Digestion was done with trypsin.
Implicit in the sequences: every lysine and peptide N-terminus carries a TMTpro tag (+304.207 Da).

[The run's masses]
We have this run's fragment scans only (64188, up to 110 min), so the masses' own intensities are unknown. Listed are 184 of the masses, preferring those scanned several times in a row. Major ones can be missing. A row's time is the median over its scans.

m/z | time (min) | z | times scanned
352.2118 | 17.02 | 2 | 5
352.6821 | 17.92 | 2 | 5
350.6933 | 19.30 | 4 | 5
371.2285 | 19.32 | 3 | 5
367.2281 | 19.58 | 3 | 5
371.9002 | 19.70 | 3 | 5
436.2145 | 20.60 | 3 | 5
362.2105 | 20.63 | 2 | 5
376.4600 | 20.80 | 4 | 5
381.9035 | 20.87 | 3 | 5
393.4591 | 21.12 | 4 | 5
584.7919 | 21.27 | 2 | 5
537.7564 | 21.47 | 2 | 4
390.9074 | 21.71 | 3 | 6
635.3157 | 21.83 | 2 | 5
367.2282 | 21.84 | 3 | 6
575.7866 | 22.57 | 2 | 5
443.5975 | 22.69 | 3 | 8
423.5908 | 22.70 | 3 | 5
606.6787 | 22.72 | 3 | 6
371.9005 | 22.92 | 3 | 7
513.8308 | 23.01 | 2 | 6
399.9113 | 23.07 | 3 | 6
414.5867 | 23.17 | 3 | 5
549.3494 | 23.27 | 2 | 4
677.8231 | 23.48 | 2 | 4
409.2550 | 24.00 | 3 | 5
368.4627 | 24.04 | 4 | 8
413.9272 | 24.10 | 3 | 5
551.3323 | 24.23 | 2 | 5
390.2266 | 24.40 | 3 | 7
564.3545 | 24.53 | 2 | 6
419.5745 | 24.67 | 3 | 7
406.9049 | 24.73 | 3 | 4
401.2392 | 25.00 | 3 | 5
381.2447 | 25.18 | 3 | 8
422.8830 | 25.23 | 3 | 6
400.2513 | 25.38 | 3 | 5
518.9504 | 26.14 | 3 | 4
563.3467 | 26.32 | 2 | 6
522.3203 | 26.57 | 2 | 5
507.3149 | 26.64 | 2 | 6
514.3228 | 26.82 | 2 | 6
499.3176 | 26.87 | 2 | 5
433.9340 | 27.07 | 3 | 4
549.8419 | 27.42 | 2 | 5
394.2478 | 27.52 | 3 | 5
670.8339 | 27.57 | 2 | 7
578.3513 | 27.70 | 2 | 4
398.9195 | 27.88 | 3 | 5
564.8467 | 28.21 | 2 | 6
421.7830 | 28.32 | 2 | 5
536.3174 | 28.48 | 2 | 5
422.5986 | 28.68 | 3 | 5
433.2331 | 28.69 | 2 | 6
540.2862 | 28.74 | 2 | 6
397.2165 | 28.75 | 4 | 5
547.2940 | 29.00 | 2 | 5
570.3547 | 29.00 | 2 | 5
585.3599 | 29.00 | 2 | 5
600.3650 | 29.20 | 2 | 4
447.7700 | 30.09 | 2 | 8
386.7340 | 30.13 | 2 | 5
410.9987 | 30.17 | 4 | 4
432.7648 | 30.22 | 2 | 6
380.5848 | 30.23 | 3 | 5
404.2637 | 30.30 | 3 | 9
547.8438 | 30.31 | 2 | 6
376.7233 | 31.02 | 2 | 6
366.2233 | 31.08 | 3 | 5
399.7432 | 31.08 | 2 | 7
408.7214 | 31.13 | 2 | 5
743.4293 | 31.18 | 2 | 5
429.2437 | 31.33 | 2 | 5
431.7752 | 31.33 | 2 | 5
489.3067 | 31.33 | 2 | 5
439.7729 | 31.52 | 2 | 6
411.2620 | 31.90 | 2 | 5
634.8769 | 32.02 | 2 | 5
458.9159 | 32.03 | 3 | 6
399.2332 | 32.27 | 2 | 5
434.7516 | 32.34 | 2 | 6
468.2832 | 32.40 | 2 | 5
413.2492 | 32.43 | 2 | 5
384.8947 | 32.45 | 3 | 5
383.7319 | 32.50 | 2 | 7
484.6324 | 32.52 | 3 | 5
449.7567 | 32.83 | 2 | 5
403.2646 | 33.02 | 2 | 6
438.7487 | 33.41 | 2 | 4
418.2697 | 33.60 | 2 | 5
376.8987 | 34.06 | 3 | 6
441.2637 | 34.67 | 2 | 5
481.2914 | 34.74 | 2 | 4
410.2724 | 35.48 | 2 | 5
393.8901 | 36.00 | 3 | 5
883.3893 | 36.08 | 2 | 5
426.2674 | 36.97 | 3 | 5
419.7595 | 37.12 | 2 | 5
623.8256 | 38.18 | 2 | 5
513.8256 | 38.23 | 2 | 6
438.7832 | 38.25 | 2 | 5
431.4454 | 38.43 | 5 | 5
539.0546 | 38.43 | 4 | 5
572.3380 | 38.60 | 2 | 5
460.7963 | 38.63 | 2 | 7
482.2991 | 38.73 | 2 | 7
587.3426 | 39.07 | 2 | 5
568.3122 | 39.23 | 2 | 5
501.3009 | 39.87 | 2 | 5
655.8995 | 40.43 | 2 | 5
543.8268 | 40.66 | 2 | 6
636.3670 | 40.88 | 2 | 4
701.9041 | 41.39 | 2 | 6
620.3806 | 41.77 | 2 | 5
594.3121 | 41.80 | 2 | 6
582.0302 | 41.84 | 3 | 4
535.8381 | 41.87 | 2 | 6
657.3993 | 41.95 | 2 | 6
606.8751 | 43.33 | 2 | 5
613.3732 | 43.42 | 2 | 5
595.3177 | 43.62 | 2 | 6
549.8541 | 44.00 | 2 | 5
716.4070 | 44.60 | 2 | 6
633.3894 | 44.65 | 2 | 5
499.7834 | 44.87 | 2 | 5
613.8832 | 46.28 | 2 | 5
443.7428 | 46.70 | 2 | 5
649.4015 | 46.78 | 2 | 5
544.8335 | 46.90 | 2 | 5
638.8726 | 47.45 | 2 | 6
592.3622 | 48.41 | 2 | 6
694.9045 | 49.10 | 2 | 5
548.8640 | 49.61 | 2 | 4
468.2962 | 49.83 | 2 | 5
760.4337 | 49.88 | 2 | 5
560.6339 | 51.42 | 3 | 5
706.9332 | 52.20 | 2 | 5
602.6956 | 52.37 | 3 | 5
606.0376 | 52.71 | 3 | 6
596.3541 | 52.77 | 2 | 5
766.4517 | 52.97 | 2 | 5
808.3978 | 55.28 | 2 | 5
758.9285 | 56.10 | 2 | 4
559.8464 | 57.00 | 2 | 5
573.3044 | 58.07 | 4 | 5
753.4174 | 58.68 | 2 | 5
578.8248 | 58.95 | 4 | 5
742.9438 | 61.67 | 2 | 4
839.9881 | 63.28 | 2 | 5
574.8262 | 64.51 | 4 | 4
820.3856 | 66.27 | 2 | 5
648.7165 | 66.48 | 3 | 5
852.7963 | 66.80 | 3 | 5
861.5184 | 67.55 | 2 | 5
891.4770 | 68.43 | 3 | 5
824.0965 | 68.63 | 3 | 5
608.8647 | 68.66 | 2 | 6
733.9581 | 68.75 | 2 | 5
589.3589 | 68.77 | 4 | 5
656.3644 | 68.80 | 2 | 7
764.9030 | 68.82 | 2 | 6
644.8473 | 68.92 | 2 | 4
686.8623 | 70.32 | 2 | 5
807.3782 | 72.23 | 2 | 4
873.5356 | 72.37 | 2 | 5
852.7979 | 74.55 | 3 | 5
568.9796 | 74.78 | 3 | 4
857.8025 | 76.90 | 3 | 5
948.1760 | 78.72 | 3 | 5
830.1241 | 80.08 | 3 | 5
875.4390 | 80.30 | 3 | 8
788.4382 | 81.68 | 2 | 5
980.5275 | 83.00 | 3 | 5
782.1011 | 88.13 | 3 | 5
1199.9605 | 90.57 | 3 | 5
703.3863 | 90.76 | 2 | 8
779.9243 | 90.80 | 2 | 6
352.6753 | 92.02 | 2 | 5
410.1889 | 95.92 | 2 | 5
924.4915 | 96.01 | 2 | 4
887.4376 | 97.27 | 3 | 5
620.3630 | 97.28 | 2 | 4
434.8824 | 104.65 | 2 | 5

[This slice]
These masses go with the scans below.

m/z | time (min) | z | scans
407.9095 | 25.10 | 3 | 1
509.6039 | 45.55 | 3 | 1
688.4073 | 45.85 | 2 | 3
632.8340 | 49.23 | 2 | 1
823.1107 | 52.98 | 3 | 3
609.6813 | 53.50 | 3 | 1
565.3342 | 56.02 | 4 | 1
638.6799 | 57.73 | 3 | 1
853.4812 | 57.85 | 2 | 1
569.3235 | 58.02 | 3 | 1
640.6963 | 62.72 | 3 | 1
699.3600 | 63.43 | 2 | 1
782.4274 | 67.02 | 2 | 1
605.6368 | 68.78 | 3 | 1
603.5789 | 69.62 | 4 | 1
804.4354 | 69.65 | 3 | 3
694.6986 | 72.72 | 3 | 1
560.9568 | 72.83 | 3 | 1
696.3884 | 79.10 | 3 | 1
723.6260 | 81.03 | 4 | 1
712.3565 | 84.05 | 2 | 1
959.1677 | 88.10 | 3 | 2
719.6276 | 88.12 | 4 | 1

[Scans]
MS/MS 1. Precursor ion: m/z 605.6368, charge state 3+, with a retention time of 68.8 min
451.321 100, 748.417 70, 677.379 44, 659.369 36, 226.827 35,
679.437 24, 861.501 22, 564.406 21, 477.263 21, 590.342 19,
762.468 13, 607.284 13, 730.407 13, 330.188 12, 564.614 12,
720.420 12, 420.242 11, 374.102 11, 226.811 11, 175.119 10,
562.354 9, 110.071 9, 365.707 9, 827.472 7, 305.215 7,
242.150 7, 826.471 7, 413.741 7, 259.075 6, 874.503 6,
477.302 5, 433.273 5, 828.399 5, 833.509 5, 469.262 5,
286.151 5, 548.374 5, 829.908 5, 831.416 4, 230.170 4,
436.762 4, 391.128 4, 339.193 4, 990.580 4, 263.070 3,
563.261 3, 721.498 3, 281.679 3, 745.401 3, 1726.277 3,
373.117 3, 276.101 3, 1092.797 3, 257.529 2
Suggested sequence: not identified

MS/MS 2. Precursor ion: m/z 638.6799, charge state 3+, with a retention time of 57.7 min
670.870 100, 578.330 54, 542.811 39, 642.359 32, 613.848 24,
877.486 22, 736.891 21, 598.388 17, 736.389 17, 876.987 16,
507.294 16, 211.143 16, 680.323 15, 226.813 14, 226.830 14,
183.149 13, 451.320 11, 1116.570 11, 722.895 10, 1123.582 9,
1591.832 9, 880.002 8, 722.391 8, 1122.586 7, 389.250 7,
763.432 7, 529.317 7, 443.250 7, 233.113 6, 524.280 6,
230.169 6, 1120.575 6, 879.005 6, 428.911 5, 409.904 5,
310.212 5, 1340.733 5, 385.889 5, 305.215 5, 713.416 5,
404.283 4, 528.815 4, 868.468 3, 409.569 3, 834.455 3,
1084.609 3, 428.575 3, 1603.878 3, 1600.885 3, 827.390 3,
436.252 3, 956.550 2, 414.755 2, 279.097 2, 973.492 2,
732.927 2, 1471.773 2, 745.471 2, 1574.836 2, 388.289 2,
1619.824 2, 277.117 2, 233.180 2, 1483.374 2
Suggested sequence: RGAAPAAGGAAAGGMPLVD
Estimated probability: 99%
Alternative assignments: n/a
Assignments:
670.870 100 b14(2+), 578.330 54 b11(2+), 542.811 39 b10(2+), 642.359 32 b13(2+), 613.848 24 b12(2+),
877.486 22 n/a, 736.891 21 b15(2+) M+1, 598.388 17 n/a, 736.389 17 b15(2+), 876.987 16 n/a,
507.294 16 b9(2+), 211.143 16 int PL, 680.323 15 n/a, 226.813 14 n/a, 226.830 14 n/a,
183.149 13 int PL-CO, 451.320 11 n/a, 1116.570 11 n/a, 722.895 10 n/a, 1123.582 9 n/a,
1591.832 9 n/a, 880.002 8 n/a, 722.391 8 n/a, 1122.586 7 n/a, 389.250 7 n/a,
763.432 7 n/a, 529.317 7 n/a, 443.250 7 y4, 233.113 6 y2, 524.280 6 n/a,
230.169 6 n/a, 1120.575 6 n/a, 879.005 6 n/a, 428.911 5 n/a, 409.904 5 n/a,
310.212 5 int PLV, 1340.733 5 b14, 385.889 5 n/a, 305.215 5 intact tag, 713.416 5 n/a,
404.283 4 n/a, 528.815 4 n/a, 868.468 3 n/a, 409.569 3 n/a, 834.455 3 n/a,
1084.609 3 b10, 428.575 3 n/a, 1603.878 3 n/a, 1600.885 3 n/a, 827.390 3 n/a,
436.252 3 n/a, 956.550 2 b8, 414.755 2 b6(2+), 279.097 2 n/a, 973.492 2 n/a,
732.927 2 n/a, 1471.773 2 b15, 745.471 2 n/a, 1574.836 2 n/a, 388.289 2 n/a,
1619.824 2 n/a, 277.117 2 n/a, 233.180 2 n/a, 1483.374 2 n/a

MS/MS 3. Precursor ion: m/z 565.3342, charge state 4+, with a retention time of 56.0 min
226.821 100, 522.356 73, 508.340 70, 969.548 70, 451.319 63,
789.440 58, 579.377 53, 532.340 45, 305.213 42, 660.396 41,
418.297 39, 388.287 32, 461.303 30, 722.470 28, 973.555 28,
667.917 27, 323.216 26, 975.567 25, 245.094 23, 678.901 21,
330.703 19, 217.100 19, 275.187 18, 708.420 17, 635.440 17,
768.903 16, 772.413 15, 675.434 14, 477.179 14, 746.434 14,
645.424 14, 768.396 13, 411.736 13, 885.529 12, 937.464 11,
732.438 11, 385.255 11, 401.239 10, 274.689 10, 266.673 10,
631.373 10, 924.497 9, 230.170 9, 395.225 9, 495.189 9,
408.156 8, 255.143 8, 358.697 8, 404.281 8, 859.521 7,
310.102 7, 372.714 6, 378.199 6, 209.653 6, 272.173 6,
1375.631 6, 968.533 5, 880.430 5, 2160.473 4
Suggested sequence: LNQEIKESEAGK
Estimated probability: 99%
Alternative assignments: n/a
Assignments:
226.821 100 n/a, 522.356 73 n/a, 508.340 70 y2, 969.548 70 n/a, 451.319 63 y1,
789.440 58 b4, 579.377 53 y3, 532.340 45 b2, 305.213 42 intact tag, 660.396 41 b3,
418.297 39 b1, 388.287 32 n/a, 461.303 30 n/a, 722.470 28 n/a, 973.555 28 n/a,
667.917 27 b6(2+), 323.216 26 n/a, 975.567 25 n/a, 245.094 23 n/a, 678.901 21 y7(2+),
330.703 19 n/a, 217.100 19 n/a, 275.187 18 n/a, 708.420 17 y4, 635.440 17 n/a,
768.903 16 n/a, 772.413 15 b4-NH3, 675.434 14 int EIK, 477.179 14 n/a, 746.434 14 n/a,
645.424 14 n/a, 768.396 13 n/a, 411.736 13 n/a, 885.529 12 n/a, 937.464 11 n/a,
732.438 11 b7(2+), 385.255 11 n/a, 401.239 10 n/a, 274.689 10 n/a, 266.673 10 n/a,
631.373 10 n/a, 924.497 9 y6, 230.170 9 n/a, 395.225 9 n/a, 495.189 9 n/a,
408.156 8 n/a, 255.143 8 n/a, 358.697 8 n/a, 404.281 8 n/a, 859.521 7 n/a,
310.102 7 n/a, 372.714 6 n/a, 378.199 6 n/a, 209.653 6 n/a, 272.173 6 n/a,
1375.631 6 n/a, 968.533 5 n/a, 880.430 5 n/a, 2160.473 4 n/a

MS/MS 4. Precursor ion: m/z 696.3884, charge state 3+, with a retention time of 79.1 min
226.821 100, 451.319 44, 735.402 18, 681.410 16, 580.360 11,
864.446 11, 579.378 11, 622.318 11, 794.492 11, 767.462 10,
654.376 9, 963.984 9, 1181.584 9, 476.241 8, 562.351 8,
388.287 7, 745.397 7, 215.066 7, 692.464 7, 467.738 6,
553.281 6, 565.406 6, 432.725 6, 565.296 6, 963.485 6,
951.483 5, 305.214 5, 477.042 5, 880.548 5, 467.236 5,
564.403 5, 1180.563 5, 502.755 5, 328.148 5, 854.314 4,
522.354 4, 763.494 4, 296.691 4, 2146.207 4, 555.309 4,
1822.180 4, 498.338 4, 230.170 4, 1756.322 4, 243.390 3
Suggested sequence: EMGLESATGILTEK
Estimated probability: 99%
Alternative assignments: n/a
Assignments:
226.821 100 n/a, 451.319 44 y1, 735.402 18 b4, 681.410 16 y3, 580.360 11 y2,
864.446 11 b5, 579.378 11 n/a, 622.318 11 b3, 794.492 11 y4, 767.462 10 n/a,
654.376 9 n/a, 963.984 9 n/a, 1181.584 9 n/a, 476.241 8 n/a, 562.351 8 y2-H2O,
388.287 7 n/a, 745.397 7 n/a, 215.066 7 n/a, 692.464 7 n/a, 467.738 6 n/a,
553.281 6 n/a, 565.406 6 n/a, 432.725 6 n/a, 565.296 6 b2, 963.485 6 n/a,
951.483 5 b6, 305.214 5 intact tag, 477.042 5 n/a, 880.548 5 n/a, 467.236 5 n/a,
564.403 5 n/a, 1180.563 5 n/a, 502.755 5 n/a, 328.148 5 n/a, 854.314 4 n/a,
522.354 4 n/a, 763.494 4 n/a, 296.691 4 n/a, 2146.207 4 n/a, 555.309 4 n/a,
1822.180 4 n/a, 498.338 4 n/a, 230.170 4 n/a, 1756.322 4 n/a, 243.390 3 n/a

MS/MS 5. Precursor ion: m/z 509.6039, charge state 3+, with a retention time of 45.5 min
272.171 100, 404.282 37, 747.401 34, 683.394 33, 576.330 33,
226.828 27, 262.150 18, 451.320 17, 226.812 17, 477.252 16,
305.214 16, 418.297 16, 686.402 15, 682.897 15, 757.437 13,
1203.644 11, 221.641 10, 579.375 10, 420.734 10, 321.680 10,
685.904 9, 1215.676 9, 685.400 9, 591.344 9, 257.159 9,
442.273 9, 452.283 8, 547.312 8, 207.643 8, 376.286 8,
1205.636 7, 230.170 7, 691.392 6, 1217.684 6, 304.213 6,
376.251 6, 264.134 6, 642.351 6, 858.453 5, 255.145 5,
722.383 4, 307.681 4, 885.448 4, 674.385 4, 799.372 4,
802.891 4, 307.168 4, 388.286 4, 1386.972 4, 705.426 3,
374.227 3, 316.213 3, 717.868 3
Suggested sequence: HAEYMTTLTR
Estimated probability: 90%
Alternative assignments: n/a
Assignments:
272.171 100 n/a, 404.282 37 n/a, 747.401 34 n/a, 683.394 33 n/a, 576.330 33 n/a,
226.828 27 n/a, 262.150 18 n/a, 451.320 17 n/a, 226.812 17 n/a, 477.252 16 n/a,
305.214 16 intact tag, 418.297 16 n/a, 686.402 15 n/a, 682.897 15 n/a, 757.437 13 n/a,
1203.644 11 n/a, 221.641 10 b1(2+), 579.375 10 n/a, 420.734 10 n/a, 321.680 10 b3(2+),
685.904 9 n/a, 1215.676 9 n/a, 685.400 9 n/a, 591.344 9 y5, 257.159 9 b2(2+),
442.273 9 b1, 452.283 8 n/a, 547.312 8 n/a, 207.643 8 n/a, 376.286 8 n/a,
1205.636 7 n/a, 230.170 7 n/a, 691.392 6 n/a, 1217.684 6 n/a, 304.213 6 n/a,
376.251 6 n/a, 264.134 6 n/a, 642.351 6 b3, 858.453 5 n/a, 255.145 5 n/a,
722.383 4 y6, 307.681 4 n/a, 885.448 4 y7, 674.385 4 n/a, 799.372 4 n/a,
802.891 4 n/a, 307.168 4 n/a, 388.286 4 n/a, 1386.972 4 n/a, 705.426 3 n/a,
374.227 3 n/a, 316.213 3 n/a, 717.868 3 n/a

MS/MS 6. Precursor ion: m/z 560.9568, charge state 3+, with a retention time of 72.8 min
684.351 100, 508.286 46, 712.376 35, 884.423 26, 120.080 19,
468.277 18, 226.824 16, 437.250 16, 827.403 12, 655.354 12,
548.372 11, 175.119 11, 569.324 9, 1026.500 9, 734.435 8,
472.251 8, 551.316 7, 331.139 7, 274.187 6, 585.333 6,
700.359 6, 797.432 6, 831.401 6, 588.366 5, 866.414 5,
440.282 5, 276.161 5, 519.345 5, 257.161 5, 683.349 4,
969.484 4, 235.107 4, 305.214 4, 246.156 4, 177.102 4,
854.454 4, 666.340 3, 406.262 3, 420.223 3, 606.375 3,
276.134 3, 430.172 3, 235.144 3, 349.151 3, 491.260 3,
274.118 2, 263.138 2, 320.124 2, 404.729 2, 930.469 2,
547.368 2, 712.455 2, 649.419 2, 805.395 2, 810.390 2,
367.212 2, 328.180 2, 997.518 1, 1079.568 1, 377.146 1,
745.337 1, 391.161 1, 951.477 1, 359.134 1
Suggested sequence: YTDLGDGFAYVR
Estimated probability: 99%
Alternative assignments: n/a
Assignments:
684.351 100 b3, 508.286 46 y4, 712.376 35 y6, 884.423 26 y8, 120.080 19 imm(F),
468.277 18 b1, 226.824 16 n/a, 437.250 16 y3, 827.403 12 y7, 655.354 12 y5,
548.372 11 n/a, 175.119 11 y1, 569.324 9 b2, 1026.500 9 b7, 734.435 8 n/a,
472.251 8 n/a, 551.316 7 b2-H2O, 331.139 7 n/a, 274.187 6 y2, 585.333 6 n/a,
700.359 6 n/a, 797.432 6 b4, 831.401 6 n/a, 588.366 5 n/a, 866.414 5 y8-H2O,
440.282 5 a1, 276.161 5 n/a, 519.345 5 n/a, 257.161 5 y2-NH3, 683.349 4 n/a,
969.484 4 b6, 235.107 4 int AY, 305.214 4 intact tag, 246.156 4 n/a, 177.102 4 n/a,
854.454 4 b5, 666.340 3 b3-H2O, 406.262 3 n/a, 420.223 3 y3-NH3, 606.375 3 n/a,
276.134 3 int GFA, 430.172 3 n/a, 235.144 3 int YV-CO, 349.151 3 n/a, 491.260 3 y4-NH3,
274.118 2 n/a, 263.138 2 int YV, 320.124 2 int DGF, 404.729 2 n/a, 930.469 2 n/a,
547.368 2 n/a, 712.455 2 n/a, 649.419 2 n/a, 805.395 2 n/a, 810.390 2 n/a,
367.212 2 n/a, 328.180 2 y5(2+), 997.518 1 n/a, 1079.568 1 n/a, 377.146 1 int GDGF,
745.337 1 n/a, 391.161 1 int DGFA, 951.477 1 b6-H2O, 359.134 1 n/a

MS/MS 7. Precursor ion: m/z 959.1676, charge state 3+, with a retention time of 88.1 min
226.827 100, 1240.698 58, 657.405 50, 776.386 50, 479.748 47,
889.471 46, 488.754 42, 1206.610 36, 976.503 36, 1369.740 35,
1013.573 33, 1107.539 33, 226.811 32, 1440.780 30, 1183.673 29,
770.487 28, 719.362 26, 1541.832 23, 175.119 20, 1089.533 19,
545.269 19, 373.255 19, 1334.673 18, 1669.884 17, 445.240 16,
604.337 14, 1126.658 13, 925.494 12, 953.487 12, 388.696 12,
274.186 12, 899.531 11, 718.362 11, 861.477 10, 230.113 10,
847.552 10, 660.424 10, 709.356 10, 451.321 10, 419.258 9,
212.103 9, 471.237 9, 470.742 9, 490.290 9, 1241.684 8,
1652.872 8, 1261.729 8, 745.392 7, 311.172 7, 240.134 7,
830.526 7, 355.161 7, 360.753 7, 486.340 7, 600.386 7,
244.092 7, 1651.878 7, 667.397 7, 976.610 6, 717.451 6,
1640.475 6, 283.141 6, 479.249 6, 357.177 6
Suggested sequence: NANDGISMVQTAEGGLNEIGNIVVR
Estimated probability: 99%
Alternative assignments: n/a
Assignments:
226.827 100 n/a, 1240.698 58 y12, 657.405 50 y6, 776.386 50 b5, 479.748 47 n/a,
889.471 46 b6, 488.754 42 n/a, 1206.610 36 b9, 976.503 36 b7, 1369.740 35 y13,
1013.573 33 y9, 1107.539 33 b8, 226.811 32 n/a, 1440.780 30 y14, 1183.673 29 y11,
770.487 28 y7, 719.362 26 b4, 1541.832 23 y15, 175.119 20 y1, 1089.533 19 b8-H2O,
545.269 19 n/a, 373.255 19 y3, 1334.673 18 b10, 1669.884 17 y16, 445.240 16 n/a,
604.337 14 b3, 1126.658 13 y10, 925.494 12 n/a, 953.487 12 prec-NH3(3+), 388.696 12 n/a,
274.186 12 y2, 899.531 11 y8, 718.362 11 n/a, 861.477 10 a6, 230.113 10 int QT,
847.552 10 n/a, 660.424 10 n/a, 709.356 10 n/a, 451.321 10 n/a, 419.258 9 b1,
212.103 9 int QT-H2O, 471.237 9 n/a, 470.742 9 n/a, 490.290 9 b2, 1241.684 8 n/a,
1652.872 8 y16-NH3, 1261.729 8 n/a, 745.392 7 n/a, 311.172 7 n/a, 240.134 7 n/a,
830.526 7 n/a, 355.161 7 n/a, 360.753 7 n/a, 486.340 7 y4, 600.386 7 y5,
244.092 7 int NE, 1651.878 7 y16-H2O, 667.397 7 n/a, 976.610 6 n/a, 717.451 6 n/a,
1640.475 6 n/a, 283.141 6 n/a, 479.249 6 n/a, 357.177 6 int LNE

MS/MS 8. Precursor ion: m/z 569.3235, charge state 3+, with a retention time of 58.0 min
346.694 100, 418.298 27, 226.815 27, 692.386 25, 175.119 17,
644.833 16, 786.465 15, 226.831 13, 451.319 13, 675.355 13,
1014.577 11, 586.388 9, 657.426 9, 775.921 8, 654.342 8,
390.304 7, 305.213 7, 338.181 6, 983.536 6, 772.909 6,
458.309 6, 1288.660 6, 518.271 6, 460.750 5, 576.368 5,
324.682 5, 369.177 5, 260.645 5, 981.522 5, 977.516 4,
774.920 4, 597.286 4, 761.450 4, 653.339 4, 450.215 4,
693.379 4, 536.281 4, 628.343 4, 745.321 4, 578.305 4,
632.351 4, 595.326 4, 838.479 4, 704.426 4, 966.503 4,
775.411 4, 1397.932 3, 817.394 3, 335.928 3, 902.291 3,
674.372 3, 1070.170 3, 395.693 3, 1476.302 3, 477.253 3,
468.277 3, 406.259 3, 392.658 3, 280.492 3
Suggested sequence: LPAAEIDPTYRR
Estimated probability: 99%
Alternative assignments: n/a
Assignments:
346.694 100 y5(2+), 418.298 27 b1, 226.815 27 n/a, 692.386 25 y5, 175.119 17 y1,
644.833 16 y11(2+), 786.465 15 b5, 226.831 13 n/a, 451.319 13 n/a, 675.355 13 y5-NH3,
1014.577 11 b7, 586.388 9 b3, 657.426 9 b4, 775.921 8 n/a, 654.342 8 n/a,
390.304 7 a1, 305.213 7 intact tag, 338.181 6 y5-NH3(2+), 983.536 6 n/a, 772.909 6 n/a,
458.309 6 n/a, 1288.660 6 y11, 518.271 6 int PTYR, 460.750 5 y7(2+), 576.368 5 n/a,
324.682 5 n/a, 369.177 5 int PAAE, 260.645 5 n/a, 981.522 5 n/a, 977.516 4 n/a,
774.920 4 n/a, 597.286 4 int PAAEID, 761.450 4 n/a, 653.339 4 n/a, 450.215 4 n/a,
693.379 4 n/a, 536.281 4 n/a, 628.343 4 n/a, 745.321 4 n/a, 578.305 4 y4-NH3,
632.351 4 n/a, 595.326 4 y4, 838.479 4 n/a, 704.426 4 n/a, 966.503 4 n/a,
775.411 4 n/a, 1397.932 3 n/a, 817.394 3 n/a, 335.928 3 n/a, 902.291 3 n/a,
674.372 3 y5-H2O, 1070.170 3 n/a, 395.693 3 y6-NH3(2+), 1476.302 3 n/a, 477.253 3 y3-NH3,
468.277 3 n/a, 406.259 3 n/a, 392.658 3 n/a, 280.492 3 n/a

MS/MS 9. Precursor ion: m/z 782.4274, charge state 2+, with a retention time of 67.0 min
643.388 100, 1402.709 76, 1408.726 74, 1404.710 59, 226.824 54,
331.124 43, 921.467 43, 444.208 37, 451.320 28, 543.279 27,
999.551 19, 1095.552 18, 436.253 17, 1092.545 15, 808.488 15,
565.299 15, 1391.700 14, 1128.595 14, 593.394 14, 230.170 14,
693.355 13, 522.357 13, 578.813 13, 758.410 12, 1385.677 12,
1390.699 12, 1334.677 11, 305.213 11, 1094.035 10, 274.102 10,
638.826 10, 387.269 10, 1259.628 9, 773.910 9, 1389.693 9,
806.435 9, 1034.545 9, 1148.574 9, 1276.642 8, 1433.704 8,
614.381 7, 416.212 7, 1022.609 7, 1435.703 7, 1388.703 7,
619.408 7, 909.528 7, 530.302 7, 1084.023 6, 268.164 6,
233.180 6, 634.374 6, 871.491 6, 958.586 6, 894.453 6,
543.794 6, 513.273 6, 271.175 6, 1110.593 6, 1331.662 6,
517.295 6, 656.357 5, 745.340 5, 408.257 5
Suggested sequence: MEQLDLNQIR
Estimated probability: 99%
Alternative assignments: n/a
Assignments:
643.388 100 y5, 1402.709 76 n/a, 1408.726 74 n/a, 1404.710 59 n/a, 226.824 54 n/a,
331.124 43 n/a, 921.467 43 b5, 444.208 37 n/a, 451.320 28 n/a, 543.279 27 n/a,
999.551 19 y8, 1095.552 18 n/a, 436.253 17 b1, 1092.545 15 n/a, 808.488 15 n/a,
565.299 15 b2, 1391.700 14 n/a, 1128.595 14 y9, 593.394 14 n/a, 230.170 14 n/a,
693.355 13 b3, 522.357 13 n/a, 578.813 13 n/a, 758.410 12 y6, 1385.677 12 n/a,
1390.699 12 n/a, 1334.677 11 n/a, 305.213 11 intact tag, 1094.035 10 n/a, 274.102 10 n/a,
638.826 10 n/a, 387.269 10 n/a, 1259.628 9 b8-NH3, 773.910 9 prec-NH3(2+), 1389.693 9 n/a,
806.435 9 b4, 1034.545 9 b6, 1148.574 9 b7, 1276.642 8 b8, 1433.704 8 n/a,
614.381 7 n/a, 416.212 7 n/a, 1022.609 7 n/a, 1435.703 7 n/a, 1388.703 7 n/a,
619.408 7 n/a, 909.528 7 n/a, 530.302 7 y4, 1084.023 6 n/a, 268.164 6 n/a,
233.180 6 n/a, 634.374 6 n/a, 871.491 6 y7, 958.586 6 n/a, 894.453 6 n/a,
543.794 6 n/a, 513.273 6 y4-NH3, 271.175 6 y2-NH3, 1110.593 6 y9-H2O, 1331.662 6 n/a,
517.295 6 n/a, 656.357 5 n/a, 745.340 5 n/a, 408.257 5 a1

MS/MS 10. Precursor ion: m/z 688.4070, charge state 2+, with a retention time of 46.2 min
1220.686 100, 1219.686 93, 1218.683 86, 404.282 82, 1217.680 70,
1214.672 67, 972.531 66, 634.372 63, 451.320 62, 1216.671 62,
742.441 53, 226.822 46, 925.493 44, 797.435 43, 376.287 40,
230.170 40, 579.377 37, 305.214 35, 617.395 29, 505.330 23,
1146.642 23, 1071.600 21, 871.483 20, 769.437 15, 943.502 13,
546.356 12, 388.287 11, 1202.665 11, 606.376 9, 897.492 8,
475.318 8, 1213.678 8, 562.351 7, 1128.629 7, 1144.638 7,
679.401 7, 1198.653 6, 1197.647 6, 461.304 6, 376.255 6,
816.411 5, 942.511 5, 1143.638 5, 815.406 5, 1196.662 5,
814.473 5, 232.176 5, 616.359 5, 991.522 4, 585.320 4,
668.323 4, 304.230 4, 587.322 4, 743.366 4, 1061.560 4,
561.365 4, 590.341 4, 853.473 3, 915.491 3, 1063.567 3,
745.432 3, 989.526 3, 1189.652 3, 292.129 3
Suggested sequence: no peptide assigned

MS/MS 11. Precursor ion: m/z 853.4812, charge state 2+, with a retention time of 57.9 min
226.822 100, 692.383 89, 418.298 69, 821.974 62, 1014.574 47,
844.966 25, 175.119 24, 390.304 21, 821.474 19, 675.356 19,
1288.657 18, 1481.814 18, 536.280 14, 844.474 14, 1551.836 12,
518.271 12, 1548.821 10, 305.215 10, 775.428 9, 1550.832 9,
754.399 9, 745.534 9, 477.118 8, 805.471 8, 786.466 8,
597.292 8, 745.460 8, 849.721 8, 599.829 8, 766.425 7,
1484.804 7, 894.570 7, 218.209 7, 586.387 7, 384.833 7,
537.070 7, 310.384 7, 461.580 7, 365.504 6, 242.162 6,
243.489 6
Same neutral mass as scan 8, in a different charge state and at about the same time. Shared peaks include that scan's b1, b3, b5, b7, y1, y5 and y11.
Suggested sequence: LPAAEIDPTYRR
Estimated probability: 90%
Alternative assignments: n/a
Assignments:
226.822 100 n/a, 692.383 89 y5, 418.298 69 b1, 821.974 62 n/a, 1014.574 47 b7,
844.966 25 prec-NH3(2+), 175.119 24 y1, 390.304 21 a1, 821.474 19 n/a, 675.356 19 y5-NH3,
1288.657 18 y11, 1481.814 18 n/a, 536.280 14 n/a, 844.474 14 prec-H2O(2+), 1551.836 12 n/a,
518.271 12 int PTYR, 1548.821 10 n/a, 305.215 10 intact tag, 775.428 9 n/a, 1550.832 9 n/a,
754.399 9 n/a, 745.534 9 n/a, 477.118 8 n/a, 805.471 8 n/a, 786.466 8 b5,
597.292 8 n/a, 745.460 8 n/a, 849.721 8 n/a, 599.829 8 n/a, 766.425 7 b11(2+),
1484.804 7 n/a, 894.570 7 n/a, 218.209 7 n/a, 586.387 7 b3, 384.833 7 n/a,
537.070 7 n/a, 310.384 7 n/a, 461.580 7 n/a, 365.504 6 n/a, 242.162 6 n/a,
243.489 6 n/a

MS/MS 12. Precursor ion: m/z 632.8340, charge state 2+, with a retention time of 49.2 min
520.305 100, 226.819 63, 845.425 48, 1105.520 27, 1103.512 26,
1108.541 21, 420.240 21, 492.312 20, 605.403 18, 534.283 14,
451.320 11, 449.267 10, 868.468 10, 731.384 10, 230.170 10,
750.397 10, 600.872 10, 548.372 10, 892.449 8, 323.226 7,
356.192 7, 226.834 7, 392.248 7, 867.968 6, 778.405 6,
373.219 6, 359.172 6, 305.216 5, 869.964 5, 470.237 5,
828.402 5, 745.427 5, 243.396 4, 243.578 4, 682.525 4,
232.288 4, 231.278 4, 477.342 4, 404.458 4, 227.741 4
Suggested sequence: DNPFNPTR
Estimated probability: 70%
Alternative assignments: n/a
Assignments:
520.305 100 n/a, 226.819 63 n/a, 845.425 48 y7, 1105.520 27 n/a, 1103.512 26 n/a,
1108.541 21 n/a, 420.240 21 b1, 492.312 20 n/a, 605.403 18 n/a, 534.283 14 b2,
451.320 11 n/a, 449.267 10 n/a, 868.468 10 n/a, 731.384 10 y6, 230.170 10 n/a,
750.397 10 n/a, 600.872 10 n/a, 548.372 10 n/a, 892.449 8 b5, 323.226 7 n/a,
356.192 7 y3-NH3, 226.834 7 n/a, 392.248 7 a1, 867.968 6 n/a, 778.405 6 b4,
373.219 6 y3, 359.172 6 int NPF, 305.216 5 intact tag, 869.964 5 n/a, 470.237 5 y4-NH3,
828.402 5 y7-NH3, 745.427 5 n/a, 243.396 4 n/a, 243.578 4 n/a, 682.525 4 n/a,
232.288 4 n/a, 231.278 4 n/a, 477.342 4 n/a, 404.458 4 n/a, 227.741 4 n/a

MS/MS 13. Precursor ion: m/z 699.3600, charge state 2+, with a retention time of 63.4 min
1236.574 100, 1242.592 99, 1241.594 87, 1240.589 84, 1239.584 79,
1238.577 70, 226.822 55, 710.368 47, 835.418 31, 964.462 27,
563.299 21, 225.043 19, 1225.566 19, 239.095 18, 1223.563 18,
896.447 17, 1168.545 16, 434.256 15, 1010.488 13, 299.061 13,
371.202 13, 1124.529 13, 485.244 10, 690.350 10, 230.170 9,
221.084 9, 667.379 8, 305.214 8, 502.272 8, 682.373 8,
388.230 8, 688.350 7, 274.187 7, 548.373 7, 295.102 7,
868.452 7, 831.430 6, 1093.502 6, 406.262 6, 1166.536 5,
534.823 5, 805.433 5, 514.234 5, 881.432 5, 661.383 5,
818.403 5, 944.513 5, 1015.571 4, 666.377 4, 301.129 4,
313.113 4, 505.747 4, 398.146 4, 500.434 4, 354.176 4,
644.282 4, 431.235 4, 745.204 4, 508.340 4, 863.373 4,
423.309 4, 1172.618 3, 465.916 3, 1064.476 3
Suggested sequence: EEFWNNVR
Estimated probability: 99%
Alternative assignments: n/a
Assignments:
1236.574 100 n/a, 1242.592 99 n/a, 1241.594 87 n/a, 1240.589 84 n/a, 1239.584 79 n/a,
1238.577 70 n/a, 226.822 55 n/a, 710.368 47 b3, 835.418 31 y6, 964.462 27 y7,
563.299 21 b2, 225.043 19 n/a, 1225.566 19 n/a, 239.095 18 n/a, 1223.563 18 n/a,
896.447 17 b4, 1168.545 16 n/a, 434.256 15 b1, 1010.488 13 b5, 299.061 13 n/a,
371.202 13 y3-NH3, 1124.529 13 b6, 485.244 10 y4-NH3, 690.350 10 prec-H2O(2+), 230.170 9 n/a,
221.084 9 n/a, 667.379 8 n/a, 305.214 8 intact tag, 502.272 8 y4, 682.373 8 a3,
388.230 8 y3, 688.350 7 y5, 274.187 7 y2, 548.373 7 n/a, 295.102 7 n/a,
868.452 7 a4, 831.430 6 n/a, 1093.502 6 n/a, 406.262 6 a1, 1166.536 5 n/a,
534.823 5 n/a, 805.433 5 n/a, 514.234 5 n/a, 881.432 5 n/a, 661.383 5 n/a,
818.403 5 n/a, 944.513 5 n/a, 1015.571 4 n/a, 666.377 4 n/a, 301.129 4 n/a,
313.113 4 n/a, 505.747 4 n/a, 398.146 4 n/a, 500.434 4 n/a, 354.176 4 n/a,
644.282 4 n/a, 431.235 4 n/a, 745.204 4 n/a, 508.340 4 n/a, 863.373 4 n/a,
423.309 4 n/a, 1172.618 3 n/a, 465.916 3 n/a, 1064.476 3 n/a

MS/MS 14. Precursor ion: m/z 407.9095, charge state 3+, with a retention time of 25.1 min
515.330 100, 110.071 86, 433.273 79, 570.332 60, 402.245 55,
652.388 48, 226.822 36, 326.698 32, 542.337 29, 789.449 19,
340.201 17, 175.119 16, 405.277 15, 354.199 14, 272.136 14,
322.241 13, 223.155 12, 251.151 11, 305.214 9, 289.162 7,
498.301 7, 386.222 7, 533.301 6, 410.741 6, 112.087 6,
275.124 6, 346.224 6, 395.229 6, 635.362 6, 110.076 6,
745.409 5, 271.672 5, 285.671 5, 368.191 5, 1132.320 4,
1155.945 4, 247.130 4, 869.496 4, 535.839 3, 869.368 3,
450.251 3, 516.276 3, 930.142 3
Suggested sequence: QHHLLNR
Estimated probability: 99%
Alternative assignments: n/a
Assignments:
515.330 100 y4, 110.071 86 imm(H), 433.273 79 b1, 570.332 60 b2, 402.245 55 y3,
652.388 48 y5, 226.822 36 n/a, 326.698 32 y5(2+), 542.337 29 a2, 789.449 19 y6,
340.201 17 n/a, 175.119 16 y1, 405.277 15 a1, 354.199 14 b3(2+), 272.136 14 y2-NH3,
322.241 13 n/a, 223.155 12 int HL-CO, 251.151 11 int HL, 305.214 9 intact tag, 289.162 7 y2,
498.301 7 y4-NH3, 386.222 7 n/a, 533.301 6 n/a, 410.741 6 b4(2+), 112.087 6 imm(R-NH3),
275.124 6 int HH, 346.224 6 n/a, 395.229 6 y6(2+), 635.362 6 y5-NH3, 110.076 6 n/a,
745.409 5 n/a, 271.672 5 n/a, 285.671 5 b2(2+), 368.191 5 n/a, 1132.320 4 n/a,
1155.945 4 n/a, 247.130 4 int HH-CO, 869.496 4 n/a, 535.839 3 n/a, 869.368 3 n/a,
450.251 3 n/a, 516.276 3 n/a, 930.142 3 n/a

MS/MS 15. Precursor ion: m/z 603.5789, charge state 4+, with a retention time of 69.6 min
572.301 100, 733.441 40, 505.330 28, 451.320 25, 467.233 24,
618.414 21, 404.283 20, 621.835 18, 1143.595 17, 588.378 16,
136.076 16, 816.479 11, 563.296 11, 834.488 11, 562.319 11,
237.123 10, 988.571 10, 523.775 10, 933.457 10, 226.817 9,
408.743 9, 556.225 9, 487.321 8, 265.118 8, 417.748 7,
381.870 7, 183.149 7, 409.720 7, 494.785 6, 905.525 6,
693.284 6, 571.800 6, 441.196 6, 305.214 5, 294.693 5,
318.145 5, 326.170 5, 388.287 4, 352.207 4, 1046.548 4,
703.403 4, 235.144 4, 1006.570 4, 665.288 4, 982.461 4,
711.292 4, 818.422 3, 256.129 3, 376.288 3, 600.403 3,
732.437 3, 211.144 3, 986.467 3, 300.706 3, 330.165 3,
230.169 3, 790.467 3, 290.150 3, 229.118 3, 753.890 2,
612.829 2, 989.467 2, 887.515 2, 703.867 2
Suggested sequence: VTLDTATYVPIDDDHK
Estimated probability: 99%
Alternative assignments: n/a
Assignments:
572.301 100 y7(2+), 733.441 40 b4, 505.330 28 b2, 451.320 25 y1, 467.233 24 y5(2+),
618.414 21 b3, 404.283 20 b1, 621.835 18 y8(2+), 1143.595 17 y7, 588.378 16 y2,
136.076 16 imm(Y), 816.479 11 b5-H2O, 563.296 11 y7-H2O(2+), 834.488 11 b5, 562.319 11 n/a,
237.123 10 int TY-CO, 988.571 10 b7-H2O, 523.775 10 y6(2+), 933.457 10 y5, 226.817 9 n/a,
408.743 9 n/a, 556.225 9 int PIDDD, 487.321 8 b2-H2O, 265.118 8 int TY, 417.748 7 n/a,
381.870 7 y7(3+), 183.149 7 int PI-CO, 409.720 7 y4(2+), 494.785 6 n/a, 905.525 6 b6,
693.284 6 int PIDDDH, 571.800 6 n/a, 441.196 6 int PIDD, 305.214 5 intact tag, 294.693 5 y2(2+),
318.145 5 n/a, 326.170 5 int PID, 388.287 4 n/a, 352.207 4 y3(2+), 1046.548 4 y6,
703.403 4 y3, 235.144 4 n/a, 1006.570 4 b7, 665.288 4 n/a, 982.461 4 n/a,
711.292 4 n/a, 818.422 3 n/a, 256.129 3 n/a, 376.288 3 a1, 600.403 3 b3-H2O,
732.437 3 n/a, 211.144 3 int PI, 986.467 3 n/a, 300.706 3 n/a, 330.165 3 int TLD,
230.169 3 n/a, 790.467 3 n/a, 290.150 3 n/a, 229.118 3 int LD, 753.890 2 y10(2+),
612.829 2 y8-H2O(2+), 989.467 2 n/a, 887.515 2 b6-H2O, 703.867 2 n/a

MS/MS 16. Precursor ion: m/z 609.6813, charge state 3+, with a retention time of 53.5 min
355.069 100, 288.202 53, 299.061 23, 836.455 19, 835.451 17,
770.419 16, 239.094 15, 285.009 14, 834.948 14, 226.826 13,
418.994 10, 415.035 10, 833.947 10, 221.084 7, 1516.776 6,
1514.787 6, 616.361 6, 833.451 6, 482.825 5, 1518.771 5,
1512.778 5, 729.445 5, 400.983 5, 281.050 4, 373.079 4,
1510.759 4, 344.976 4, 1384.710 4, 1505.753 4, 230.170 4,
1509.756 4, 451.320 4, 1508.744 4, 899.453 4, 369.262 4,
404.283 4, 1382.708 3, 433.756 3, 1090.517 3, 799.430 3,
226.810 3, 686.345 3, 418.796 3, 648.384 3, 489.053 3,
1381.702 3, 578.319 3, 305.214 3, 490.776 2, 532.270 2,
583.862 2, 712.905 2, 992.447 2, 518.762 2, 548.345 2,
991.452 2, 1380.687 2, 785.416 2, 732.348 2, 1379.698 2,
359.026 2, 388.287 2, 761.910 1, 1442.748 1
Suggested sequence: KVQMAEEDLR
Estimated probability: 99%
Alternative assignments: n/a
Assignments:
355.069 100 n/a, 288.202 53 y2, 299.061 23 n/a, 836.455 19 n/a, 835.451 17 n/a,
770.419 16 b8(2+), 239.094 15 n/a, 285.009 14 n/a, 834.948 14 n/a, 226.826 13 n/a,
418.994 10 n/a, 415.035 10 n/a, 833.947 10 n/a, 221.084 7 n/a, 1516.776 6 n/a,
1514.787 6 n/a, 616.361 6 n/a, 833.451 6 n/a, 482.825 5 b3(2+), 1518.771 5 n/a,
1512.778 5 n/a, 729.445 5 n/a, 400.983 5 n/a, 281.050 4 n/a, 373.079 4 n/a,
1510.759 4 n/a, 344.976 4 n/a, 1384.710 4 n/a, 1505.753 4 n/a, 230.170 4 n/a,
1509.756 4 n/a, 451.320 4 n/a, 1508.744 4 n/a, 899.453 4 n/a, 369.262 4 b1(2+),
404.283 4 n/a, 1382.708 3 n/a, 433.756 3 n/a, 1090.517 3 y9, 799.430 3 n/a,
226.810 3 n/a, 686.345 3 n/a, 418.796 3 b2(2+), 648.384 3 b6(2+), 489.053 3 n/a,
1381.702 3 n/a, 578.319 3 n/a, 305.214 3 intact tag, 490.776 2 n/a, 532.270 2 y4,
583.862 2 b5(2+), 712.905 2 b7(2+), 992.447 2 y8 M+1, 518.762 2 n/a, 548.345 2 b4(2+),
991.452 2 y8, 1380.687 2 n/a, 785.416 2 n/a, 732.348 2 y6, 1379.698 2 n/a,
359.026 2 n/a, 388.287 2 n/a, 761.910 1 b8-NH3(2+), 1442.748 1 n/a

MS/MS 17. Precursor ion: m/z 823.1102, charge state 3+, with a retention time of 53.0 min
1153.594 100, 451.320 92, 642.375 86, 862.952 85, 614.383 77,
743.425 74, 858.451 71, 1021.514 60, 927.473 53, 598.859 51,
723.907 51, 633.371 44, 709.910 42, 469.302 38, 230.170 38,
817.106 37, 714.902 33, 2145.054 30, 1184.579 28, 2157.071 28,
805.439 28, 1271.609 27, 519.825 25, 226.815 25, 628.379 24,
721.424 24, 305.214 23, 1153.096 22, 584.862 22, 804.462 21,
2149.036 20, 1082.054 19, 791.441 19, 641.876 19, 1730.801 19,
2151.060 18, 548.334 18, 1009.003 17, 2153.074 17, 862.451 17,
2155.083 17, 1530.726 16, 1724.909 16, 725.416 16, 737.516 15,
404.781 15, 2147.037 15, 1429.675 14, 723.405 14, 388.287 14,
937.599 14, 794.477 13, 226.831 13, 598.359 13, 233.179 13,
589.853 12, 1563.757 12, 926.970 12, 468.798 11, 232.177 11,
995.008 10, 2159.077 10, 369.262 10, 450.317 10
Suggested sequence: KAETGTSYYDEYK
Estimated probability: 99%
Alternative assignments: n/a
Assignments:
1153.594 100 n/a, 451.320 92 y1, 642.375 86 b7(2+), 862.952 85 b10(2+), 614.383 77 y2,
743.425 74 y3, 858.451 71 y4, 1021.514 60 y5, 927.473 53 b11(2+), 598.859 51 b6(2+),
723.907 51 b8(2+), 633.371 44 b7-H2O(2+), 709.910 42 n/a, 469.302 38 b3(2+), 230.170 38 n/a,
817.106 37 prec-H2O(3+), 714.902 33 b8-H2O(2+), 2145.054 30 n/a, 1184.579 28 y6, 2157.071 28 n/a,
805.439 28 b9(2+), 1271.609 27 y7, 519.825 25 b4(2+), 226.815 25 n/a, 628.379 24 n/a,
721.424 24 n/a, 305.214 23 intact tag, 1153.096 22 n/a, 584.862 22 n/a, 804.462 21 n/a,
2149.036 20 n/a, 1082.054 19 n/a, 791.441 19 n/a, 641.876 19 n/a, 1730.801 19 y12,
2151.060 18 n/a, 548.334 18 b5(2+), 1009.003 17 b12(2+), 2153.074 17 n/a, 862.451 17 n/a,
2155.083 17 n/a, 1530.726 16 y10, 1724.909 16 b10, 725.416 16 y3-H2O, 737.516 15 b1,
404.781 15 b2(2+), 2147.037 15 n/a, 1429.675 14 y9, 723.405 14 n/a, 388.287 14 n/a,
937.599 14 b3, 794.477 13 n/a, 226.831 13 n/a, 598.359 13 n/a, 233.179 13 n/a,
589.853 12 b6-H2O(2+), 1563.757 12 n/a, 926.970 12 n/a, 468.798 11 n/a, 232.177 11 n/a,
995.008 10 n/a, 2159.077 10 n/a, 369.262 10 b1(2+), 450.317 10 n/a

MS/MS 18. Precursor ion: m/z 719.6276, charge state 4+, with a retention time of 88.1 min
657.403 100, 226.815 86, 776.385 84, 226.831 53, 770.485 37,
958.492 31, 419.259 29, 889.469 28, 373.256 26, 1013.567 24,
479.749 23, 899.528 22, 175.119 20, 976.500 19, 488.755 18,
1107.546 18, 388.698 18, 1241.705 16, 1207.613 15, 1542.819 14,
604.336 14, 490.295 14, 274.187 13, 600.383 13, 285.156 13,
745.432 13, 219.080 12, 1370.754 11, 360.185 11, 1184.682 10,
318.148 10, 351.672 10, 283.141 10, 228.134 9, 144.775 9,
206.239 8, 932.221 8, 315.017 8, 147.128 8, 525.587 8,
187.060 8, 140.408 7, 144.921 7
The same neutral mass as scan 7, in a different charge state and at about the same time. The peaks in common include that scan's y1, y2, y3, y5, y6, y7, y8 and y9.
Suggested sequence: NANDGISMVQTAEGGLNEIGNIVVR
Estimated probability: 99%
Alternative assignments: n/a
Assignments:
657.403 100 y6, 226.815 86 n/a, 776.385 84 b5, 226.831 53 n/a, 770.485 37 y7,
958.492 31 b7-H2O, 419.259 29 b1, 889.469 28 b6, 373.256 26 y3, 1013.567 24 y9,
479.749 23 n/a, 899.528 22 y8, 175.119 20 y1, 976.500 19 b7, 488.755 18 n/a,
1107.546 18 b8, 388.698 18 n/a, 1241.705 16 n/a, 1207.613 15 n/a, 1542.819 14 n/a,
604.336 14 b3, 490.295 14 b2, 274.187 13 y2, 600.383 13 y5, 285.156 13 int GLN,
745.432 13 n/a, 219.080 12 int SM, 1370.754 11 n/a, 360.185 11 n/a, 1184.682 10 n/a,
318.148 10 int SMV, 351.672 10 n/a, 283.141 10 n/a, 228.134 9 int VQ, 144.775 9 n/a,
206.239 8 n/a, 932.221 8 n/a, 315.017 8 n/a, 147.128 8 n/a, 525.587 8 n/a,
187.060 8 n/a, 140.408 7 n/a, 144.921 7 n/a

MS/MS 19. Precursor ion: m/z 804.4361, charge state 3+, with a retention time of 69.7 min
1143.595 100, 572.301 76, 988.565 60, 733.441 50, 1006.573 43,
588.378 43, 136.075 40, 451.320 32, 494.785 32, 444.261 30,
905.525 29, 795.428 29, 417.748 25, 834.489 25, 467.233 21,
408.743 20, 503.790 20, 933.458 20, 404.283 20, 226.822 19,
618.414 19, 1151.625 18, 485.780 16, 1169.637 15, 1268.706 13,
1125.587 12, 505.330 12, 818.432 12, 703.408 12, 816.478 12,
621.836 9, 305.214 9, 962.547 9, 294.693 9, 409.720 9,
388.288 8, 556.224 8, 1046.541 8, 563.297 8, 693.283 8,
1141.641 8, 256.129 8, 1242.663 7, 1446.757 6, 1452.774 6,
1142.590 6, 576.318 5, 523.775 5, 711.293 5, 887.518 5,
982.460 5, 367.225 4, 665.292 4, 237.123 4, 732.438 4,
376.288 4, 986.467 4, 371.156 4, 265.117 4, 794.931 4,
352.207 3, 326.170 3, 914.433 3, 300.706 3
Same neutral mass as scan 15, in a different charge state and at about the same time. Recurring here: that scan's y4(2+), y5, y5(2+), y6, y6(2+), y7, y7(2+) and y8(2+).
Suggested sequence: VTLDTATYVPIDDDHK
Estimated probability: 99%
Alternative assignments: n/a
Assignments:
1143.595 100 y7, 572.301 76 y7(2+), 988.565 60 b7-H2O, 733.441 50 b4, 1006.573 43 b7,
588.378 43 y2, 136.075 40 imm(Y), 451.320 32 y1, 494.785 32 n/a, 444.261 30 n/a,
905.525 29 b6, 795.428 29 n/a, 417.748 25 n/a, 834.489 25 b5, 467.233 21 y5(2+),
408.743 20 n/a, 503.790 20 n/a, 933.458 20 y5, 404.283 20 b1, 226.822 19 n/a,
618.414 19 b3, 1151.625 18 b8-H2O, 485.780 16 n/a, 1169.637 15 b8, 1268.706 13 b9,
1125.587 12 y7-H2O, 505.330 12 b2, 818.432 12 y4, 703.408 12 y3, 816.478 12 b5-H2O,
621.836 9 y8(2+), 305.214 9 intact tag, 962.547 9 n/a, 294.693 9 y2(2+), 409.720 9 y4(2+),
388.288 8 n/a, 556.224 8 int PIDDD, 1046.541 8 y6, 563.297 8 y7-H2O(2+), 693.283 8 int PIDDDH,
1141.641 8 a8, 256.129 8 n/a, 1242.663 7 y8, 1446.757 6 n/a, 1452.774 6 n/a,
1142.590 6 n/a, 576.318 5 n/a, 523.775 5 y6(2+), 711.293 5 n/a, 887.518 5 b6-H2O,
982.460 5 n/a, 367.225 4 n/a, 665.292 4 n/a, 237.123 4 int TY-CO, 732.438 4 n/a,
376.288 4 a1, 986.467 4 n/a, 371.156 4 n/a, 265.117 4 int TY, 794.931 4 n/a,
352.207 3 y3(2+), 326.170 3 int PID, 914.433 3 n/a, 300.706 3 n/a

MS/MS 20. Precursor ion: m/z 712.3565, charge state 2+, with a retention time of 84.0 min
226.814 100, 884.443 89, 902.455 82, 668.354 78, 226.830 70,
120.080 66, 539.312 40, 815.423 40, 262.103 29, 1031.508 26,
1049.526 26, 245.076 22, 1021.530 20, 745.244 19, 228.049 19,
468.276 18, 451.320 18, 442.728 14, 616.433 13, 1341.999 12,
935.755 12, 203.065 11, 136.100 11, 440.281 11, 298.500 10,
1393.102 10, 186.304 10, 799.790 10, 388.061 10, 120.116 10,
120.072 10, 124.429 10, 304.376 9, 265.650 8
Suggested sequence: YAEFSFINE
Estimated probability: 99%
Alternative assignments: n/a
Assignments:
226.814 100 n/a, 884.443 89 b5-H2O, 902.455 82 b5, 668.354 78 b3, 226.830 70 n/a,
120.080 66 imm(F), 539.312 40 b2, 815.423 40 b4, 262.103 29 y2, 1031.508 26 b6-H2O,
1049.526 26 b6, 245.076 22 y2-NH3, 1021.530 20 a6, 745.244 19 n/a, 228.049 19 n/a,
468.276 18 b1, 451.320 18 n/a, 442.728 14 n/a, 616.433 13 n/a, 1341.999 12 n/a,
935.755 12 n/a, 203.065 11 n/a, 136.100 11 n/a, 440.281 11 a1, 298.500 10 n/a,
1393.102 10 n/a, 186.304 10 n/a, 799.790 10 n/a, 388.061 10 n/a, 120.116 10 n/a,
120.072 10 n/a, 124.429 10 n/a, 304.376 9 n/a, 265.650 8 n/a

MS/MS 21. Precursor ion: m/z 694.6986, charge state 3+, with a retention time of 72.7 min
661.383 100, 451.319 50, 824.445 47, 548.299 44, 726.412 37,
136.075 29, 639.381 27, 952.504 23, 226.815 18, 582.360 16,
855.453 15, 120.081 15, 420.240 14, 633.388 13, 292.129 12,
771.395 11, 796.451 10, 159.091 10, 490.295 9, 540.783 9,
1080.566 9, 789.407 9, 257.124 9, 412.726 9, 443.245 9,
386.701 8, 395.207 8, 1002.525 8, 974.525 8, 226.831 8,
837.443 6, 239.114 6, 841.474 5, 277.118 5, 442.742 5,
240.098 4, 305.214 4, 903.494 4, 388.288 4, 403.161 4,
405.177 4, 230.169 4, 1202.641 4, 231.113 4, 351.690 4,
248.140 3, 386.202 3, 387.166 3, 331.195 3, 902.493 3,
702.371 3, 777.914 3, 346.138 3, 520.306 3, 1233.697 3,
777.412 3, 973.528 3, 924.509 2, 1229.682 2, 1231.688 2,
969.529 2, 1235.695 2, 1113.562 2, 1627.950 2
Suggested sequence: DQLYQQFESGMK
Estimated probability: 99%
Alternative assignments: n/a
Assignments:
661.383 100 b3, 451.319 50 y1, 824.445 47 b4, 548.299 44 b2, 726.412 37 y4,
136.075 29 imm(Y), 639.381 27 y3, 952.504 23 b5, 226.815 18 n/a, 582.360 16 y2,
855.453 15 y5, 120.081 15 imm(F), 420.240 14 b1, 633.388 13 a3, 292.129 12 int YQ,
771.395 11 n/a, 796.451 10 a4, 159.091 10 n/a, 490.295 9 n/a, 540.783 9 n/a,
1080.566 9 b6, 789.407 9 n/a, 257.124 9 int QQ, 412.726 9 n/a, 443.245 9 n/a,
386.701 8 n/a, 395.207 8 n/a, 1002.525 8 y6, 974.525 8 n/a, 226.831 8 n/a,
837.443 6 y5-H2O, 239.114 6 n/a, 841.474 5 n/a, 277.118 5 int FE, 442.742 5 n/a,
240.098 4 n/a, 305.214 4 intact tag, 903.494 4 n/a, 388.288 4 n/a, 403.161 4 n/a,
405.177 4 int QFE, 230.169 4 n/a, 1202.641 4 n/a, 231.113 4 n/a, 351.690 4 n/a,
248.140 3 n/a, 386.202 3 n/a, 387.166 3 int QFE-H2O, 331.195 3 n/a, 902.493 3 n/a,
702.371 3 n/a, 777.914 3 n/a, 346.138 3 n/a, 520.306 3 a2, 1233.697 3 n/a,
777.412 3 n/a, 973.528 3 n/a, 924.509 2 a5, 1229.682 2 n/a, 1231.688 2 n/a,
969.529 2 n/a, 1235.695 2 n/a, 1113.562 2 y7-NH3, 1627.950 2 n/a

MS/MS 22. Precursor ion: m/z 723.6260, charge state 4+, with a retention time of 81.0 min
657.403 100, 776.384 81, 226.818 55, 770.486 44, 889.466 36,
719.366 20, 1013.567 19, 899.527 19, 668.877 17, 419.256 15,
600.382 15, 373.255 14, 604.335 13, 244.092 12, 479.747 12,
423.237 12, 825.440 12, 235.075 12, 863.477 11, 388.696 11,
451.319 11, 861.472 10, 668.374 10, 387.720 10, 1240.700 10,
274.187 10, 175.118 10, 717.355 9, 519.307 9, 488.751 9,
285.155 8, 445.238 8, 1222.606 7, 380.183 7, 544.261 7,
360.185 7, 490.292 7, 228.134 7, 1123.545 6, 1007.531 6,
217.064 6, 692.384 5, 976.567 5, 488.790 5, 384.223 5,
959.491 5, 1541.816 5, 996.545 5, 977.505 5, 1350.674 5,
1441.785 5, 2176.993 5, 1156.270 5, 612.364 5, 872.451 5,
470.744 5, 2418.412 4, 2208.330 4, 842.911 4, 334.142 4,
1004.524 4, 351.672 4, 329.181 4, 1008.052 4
Relative to scan 18, the neutral mass is about 15.99 Da heavier. The peaks in common include scan 18's y1, y2, y3, y5, y6, y7, y8 and y9. Moved by the same mass: that scan's b8 to 1123.55.
Suggested sequence: NANDGISM(+15.99)VQTAEGGLNEIGNIVVR
Estimated probability: 99%
Alternative assignments: n/a
Assignments:
657.403 100 y6, 776.384 81 b5, 226.818 55 n/a, 770.486 44 y7, 889.466 36 b6,
719.366 20 b4, 1013.567 19 y9, 899.527 19 y8, 668.877 17 n/a, 419.256 15 b1,
600.382 15 y5, 373.255 14 y3, 604.335 13 b3, 244.092 12 int NE, 479.747 12 n/a,
423.237 12 n/a, 825.440 12 n/a, 235.075 12 int SM(+15.99), 863.477 11 n/a, 388.696 11 n/a,
451.319 11 n/a, 861.472 10 a6, 668.374 10 n/a, 387.720 10 n/a, 1240.700 10 y12,
274.187 10 y2, 175.118 10 y1, 717.355 9 n/a, 519.307 9 n/a, 488.751 9 n/a,
285.155 8 int GLN, 445.238 8 n/a, 1222.606 7 b9, 380.183 7 n/a, 544.261 7 n/a,
360.185 7 n/a, 490.292 7 b2, 228.134 7 int VQ, 1123.545 6 b8, 1007.531 6 n/a,
217.064 6 int SM(+15.99)-H2O, 692.384 5 n/a, 976.567 5 n/a, 488.790 5 n/a, 384.223 5 int GNIV,
959.491 5 n/a, 1541.816 5 y15, 996.545 5 y9-NH3, 977.505 5 n/a, 1350.674 5 b10,
1441.785 5 n/a, 2176.993 5 n/a, 1156.270 5 n/a, 612.364 5 n/a, 872.451 5 n/a,
470.744 5 n/a, 2418.412 4 n/a, 2208.330 4 n/a, 842.911 4 n/a, 334.142 4 int SM(+15.99)V,
1004.524 4 n/a, 351.672 4 n/a, 329.181 4 int VQT, 1008.052 4 n/a

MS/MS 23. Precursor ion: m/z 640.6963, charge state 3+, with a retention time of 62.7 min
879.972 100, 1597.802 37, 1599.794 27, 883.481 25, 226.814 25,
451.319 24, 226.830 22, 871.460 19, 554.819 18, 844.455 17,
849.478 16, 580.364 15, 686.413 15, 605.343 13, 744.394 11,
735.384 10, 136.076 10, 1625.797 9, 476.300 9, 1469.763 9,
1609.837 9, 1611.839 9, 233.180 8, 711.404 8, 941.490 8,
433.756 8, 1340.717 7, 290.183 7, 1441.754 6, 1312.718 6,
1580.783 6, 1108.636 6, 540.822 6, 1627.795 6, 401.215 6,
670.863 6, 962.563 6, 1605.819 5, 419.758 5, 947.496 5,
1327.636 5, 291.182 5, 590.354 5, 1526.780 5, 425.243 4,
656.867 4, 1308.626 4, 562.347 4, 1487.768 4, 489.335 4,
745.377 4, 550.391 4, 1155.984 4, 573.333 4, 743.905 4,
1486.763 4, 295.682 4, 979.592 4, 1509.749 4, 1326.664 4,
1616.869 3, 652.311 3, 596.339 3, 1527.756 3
Suggested sequence: ERLYIETMEK
Estimated probability: 98%
Alternative assignments: n/a
Assignments:
879.972 100 n/a, 1597.802 37 n/a, 1599.794 27 n/a, 883.481 25 n/a, 226.814 25 n/a,
451.319 24 y1, 226.830 22 n/a, 871.460 19 n/a, 554.819 18 b6(2+), 844.455 17 n/a,
849.478 16 b4-NH3, 580.364 15 y2, 686.413 15 b3-NH3, 605.343 13 b7(2+), 744.394 11 n/a,
735.384 10 b9(2+), 136.076 10 imm(Y), 1625.797 9 n/a, 476.300 9 n/a, 1469.763 9 b9,
1609.837 9 n/a, 1611.839 9 n/a, 233.180 8 n/a, 711.404 8 y3, 941.490 8 y5,
433.756 8 b4(2+), 1340.717 7 b8, 290.183 7 n/a, 1441.754 6 n/a, 1312.718 6 y8-H2O,
1580.783 6 n/a, 1108.636 6 b6, 540.822 6 n/a, 1627.795 6 n/a, 401.215 6 n/a,
670.863 6 b8(2+), 962.563 6 b5-NH3, 1605.819 5 n/a, 419.758 5 n/a, 947.496 5 n/a,
1327.636 5 n/a, 291.182 5 n/a, 590.354 5 b2, 1526.780 5 n/a, 425.243 4 b4-NH3(2+),
656.867 4 y8-H2O(2+), 1308.626 4 n/a, 562.347 4 y2-H2O, 1487.768 4 n/a, 489.335 4 n/a,
745.377 4 n/a, 550.391 4 n/a, 1155.984 4 n/a, 573.333 4 b2-NH3, 743.905 4 n/a,
1486.763 4 n/a, 295.682 4 b2(2+), 979.592 4 b5, 1509.749 4 n/a, 1326.664 4 n/a,
1616.869 3 n/a, 652.311 3 n/a, 596.339 3 b7-H2O(2+), 1527.756 3 n/a

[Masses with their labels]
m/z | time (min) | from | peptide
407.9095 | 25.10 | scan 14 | QHHLLNR
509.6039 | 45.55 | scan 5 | HAEYMTTLTR
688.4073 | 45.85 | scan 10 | unknown
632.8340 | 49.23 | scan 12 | DNPFNPTR (uncertain)
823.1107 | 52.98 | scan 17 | KAETGTSYYDEYK
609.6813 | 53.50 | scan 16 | KVQMAEEDLR
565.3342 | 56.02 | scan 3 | LNQEIKESEAGK
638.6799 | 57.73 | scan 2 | RGAAPAAGGAAAGGMPLVD
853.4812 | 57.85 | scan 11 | LPAAEIDPTYRR
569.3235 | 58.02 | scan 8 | LPAAEIDPTYRR
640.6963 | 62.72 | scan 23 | ERLYIETMEK
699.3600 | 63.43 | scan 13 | EEFWNNVR
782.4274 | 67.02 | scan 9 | MEQLDLNQIR
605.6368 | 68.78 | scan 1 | unknown
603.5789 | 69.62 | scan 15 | VTLDTATYVPIDDDHK
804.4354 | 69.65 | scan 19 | VTLDTATYVPIDDDHK
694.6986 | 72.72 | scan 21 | DQLYQQFESGMK
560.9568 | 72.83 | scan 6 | YTDLGDGFAYVR
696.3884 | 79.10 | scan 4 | EMGLESATGILTEK
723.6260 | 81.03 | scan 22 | NANDGISM(+15.99)VQTAEGGLNEIGNIVVR
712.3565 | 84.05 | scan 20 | YAEFSFINE
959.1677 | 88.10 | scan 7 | NANDGISMVQTAEGGLNEIGNIVVR
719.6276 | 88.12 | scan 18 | NANDGISMVQTAEGGLNEIGNIVVR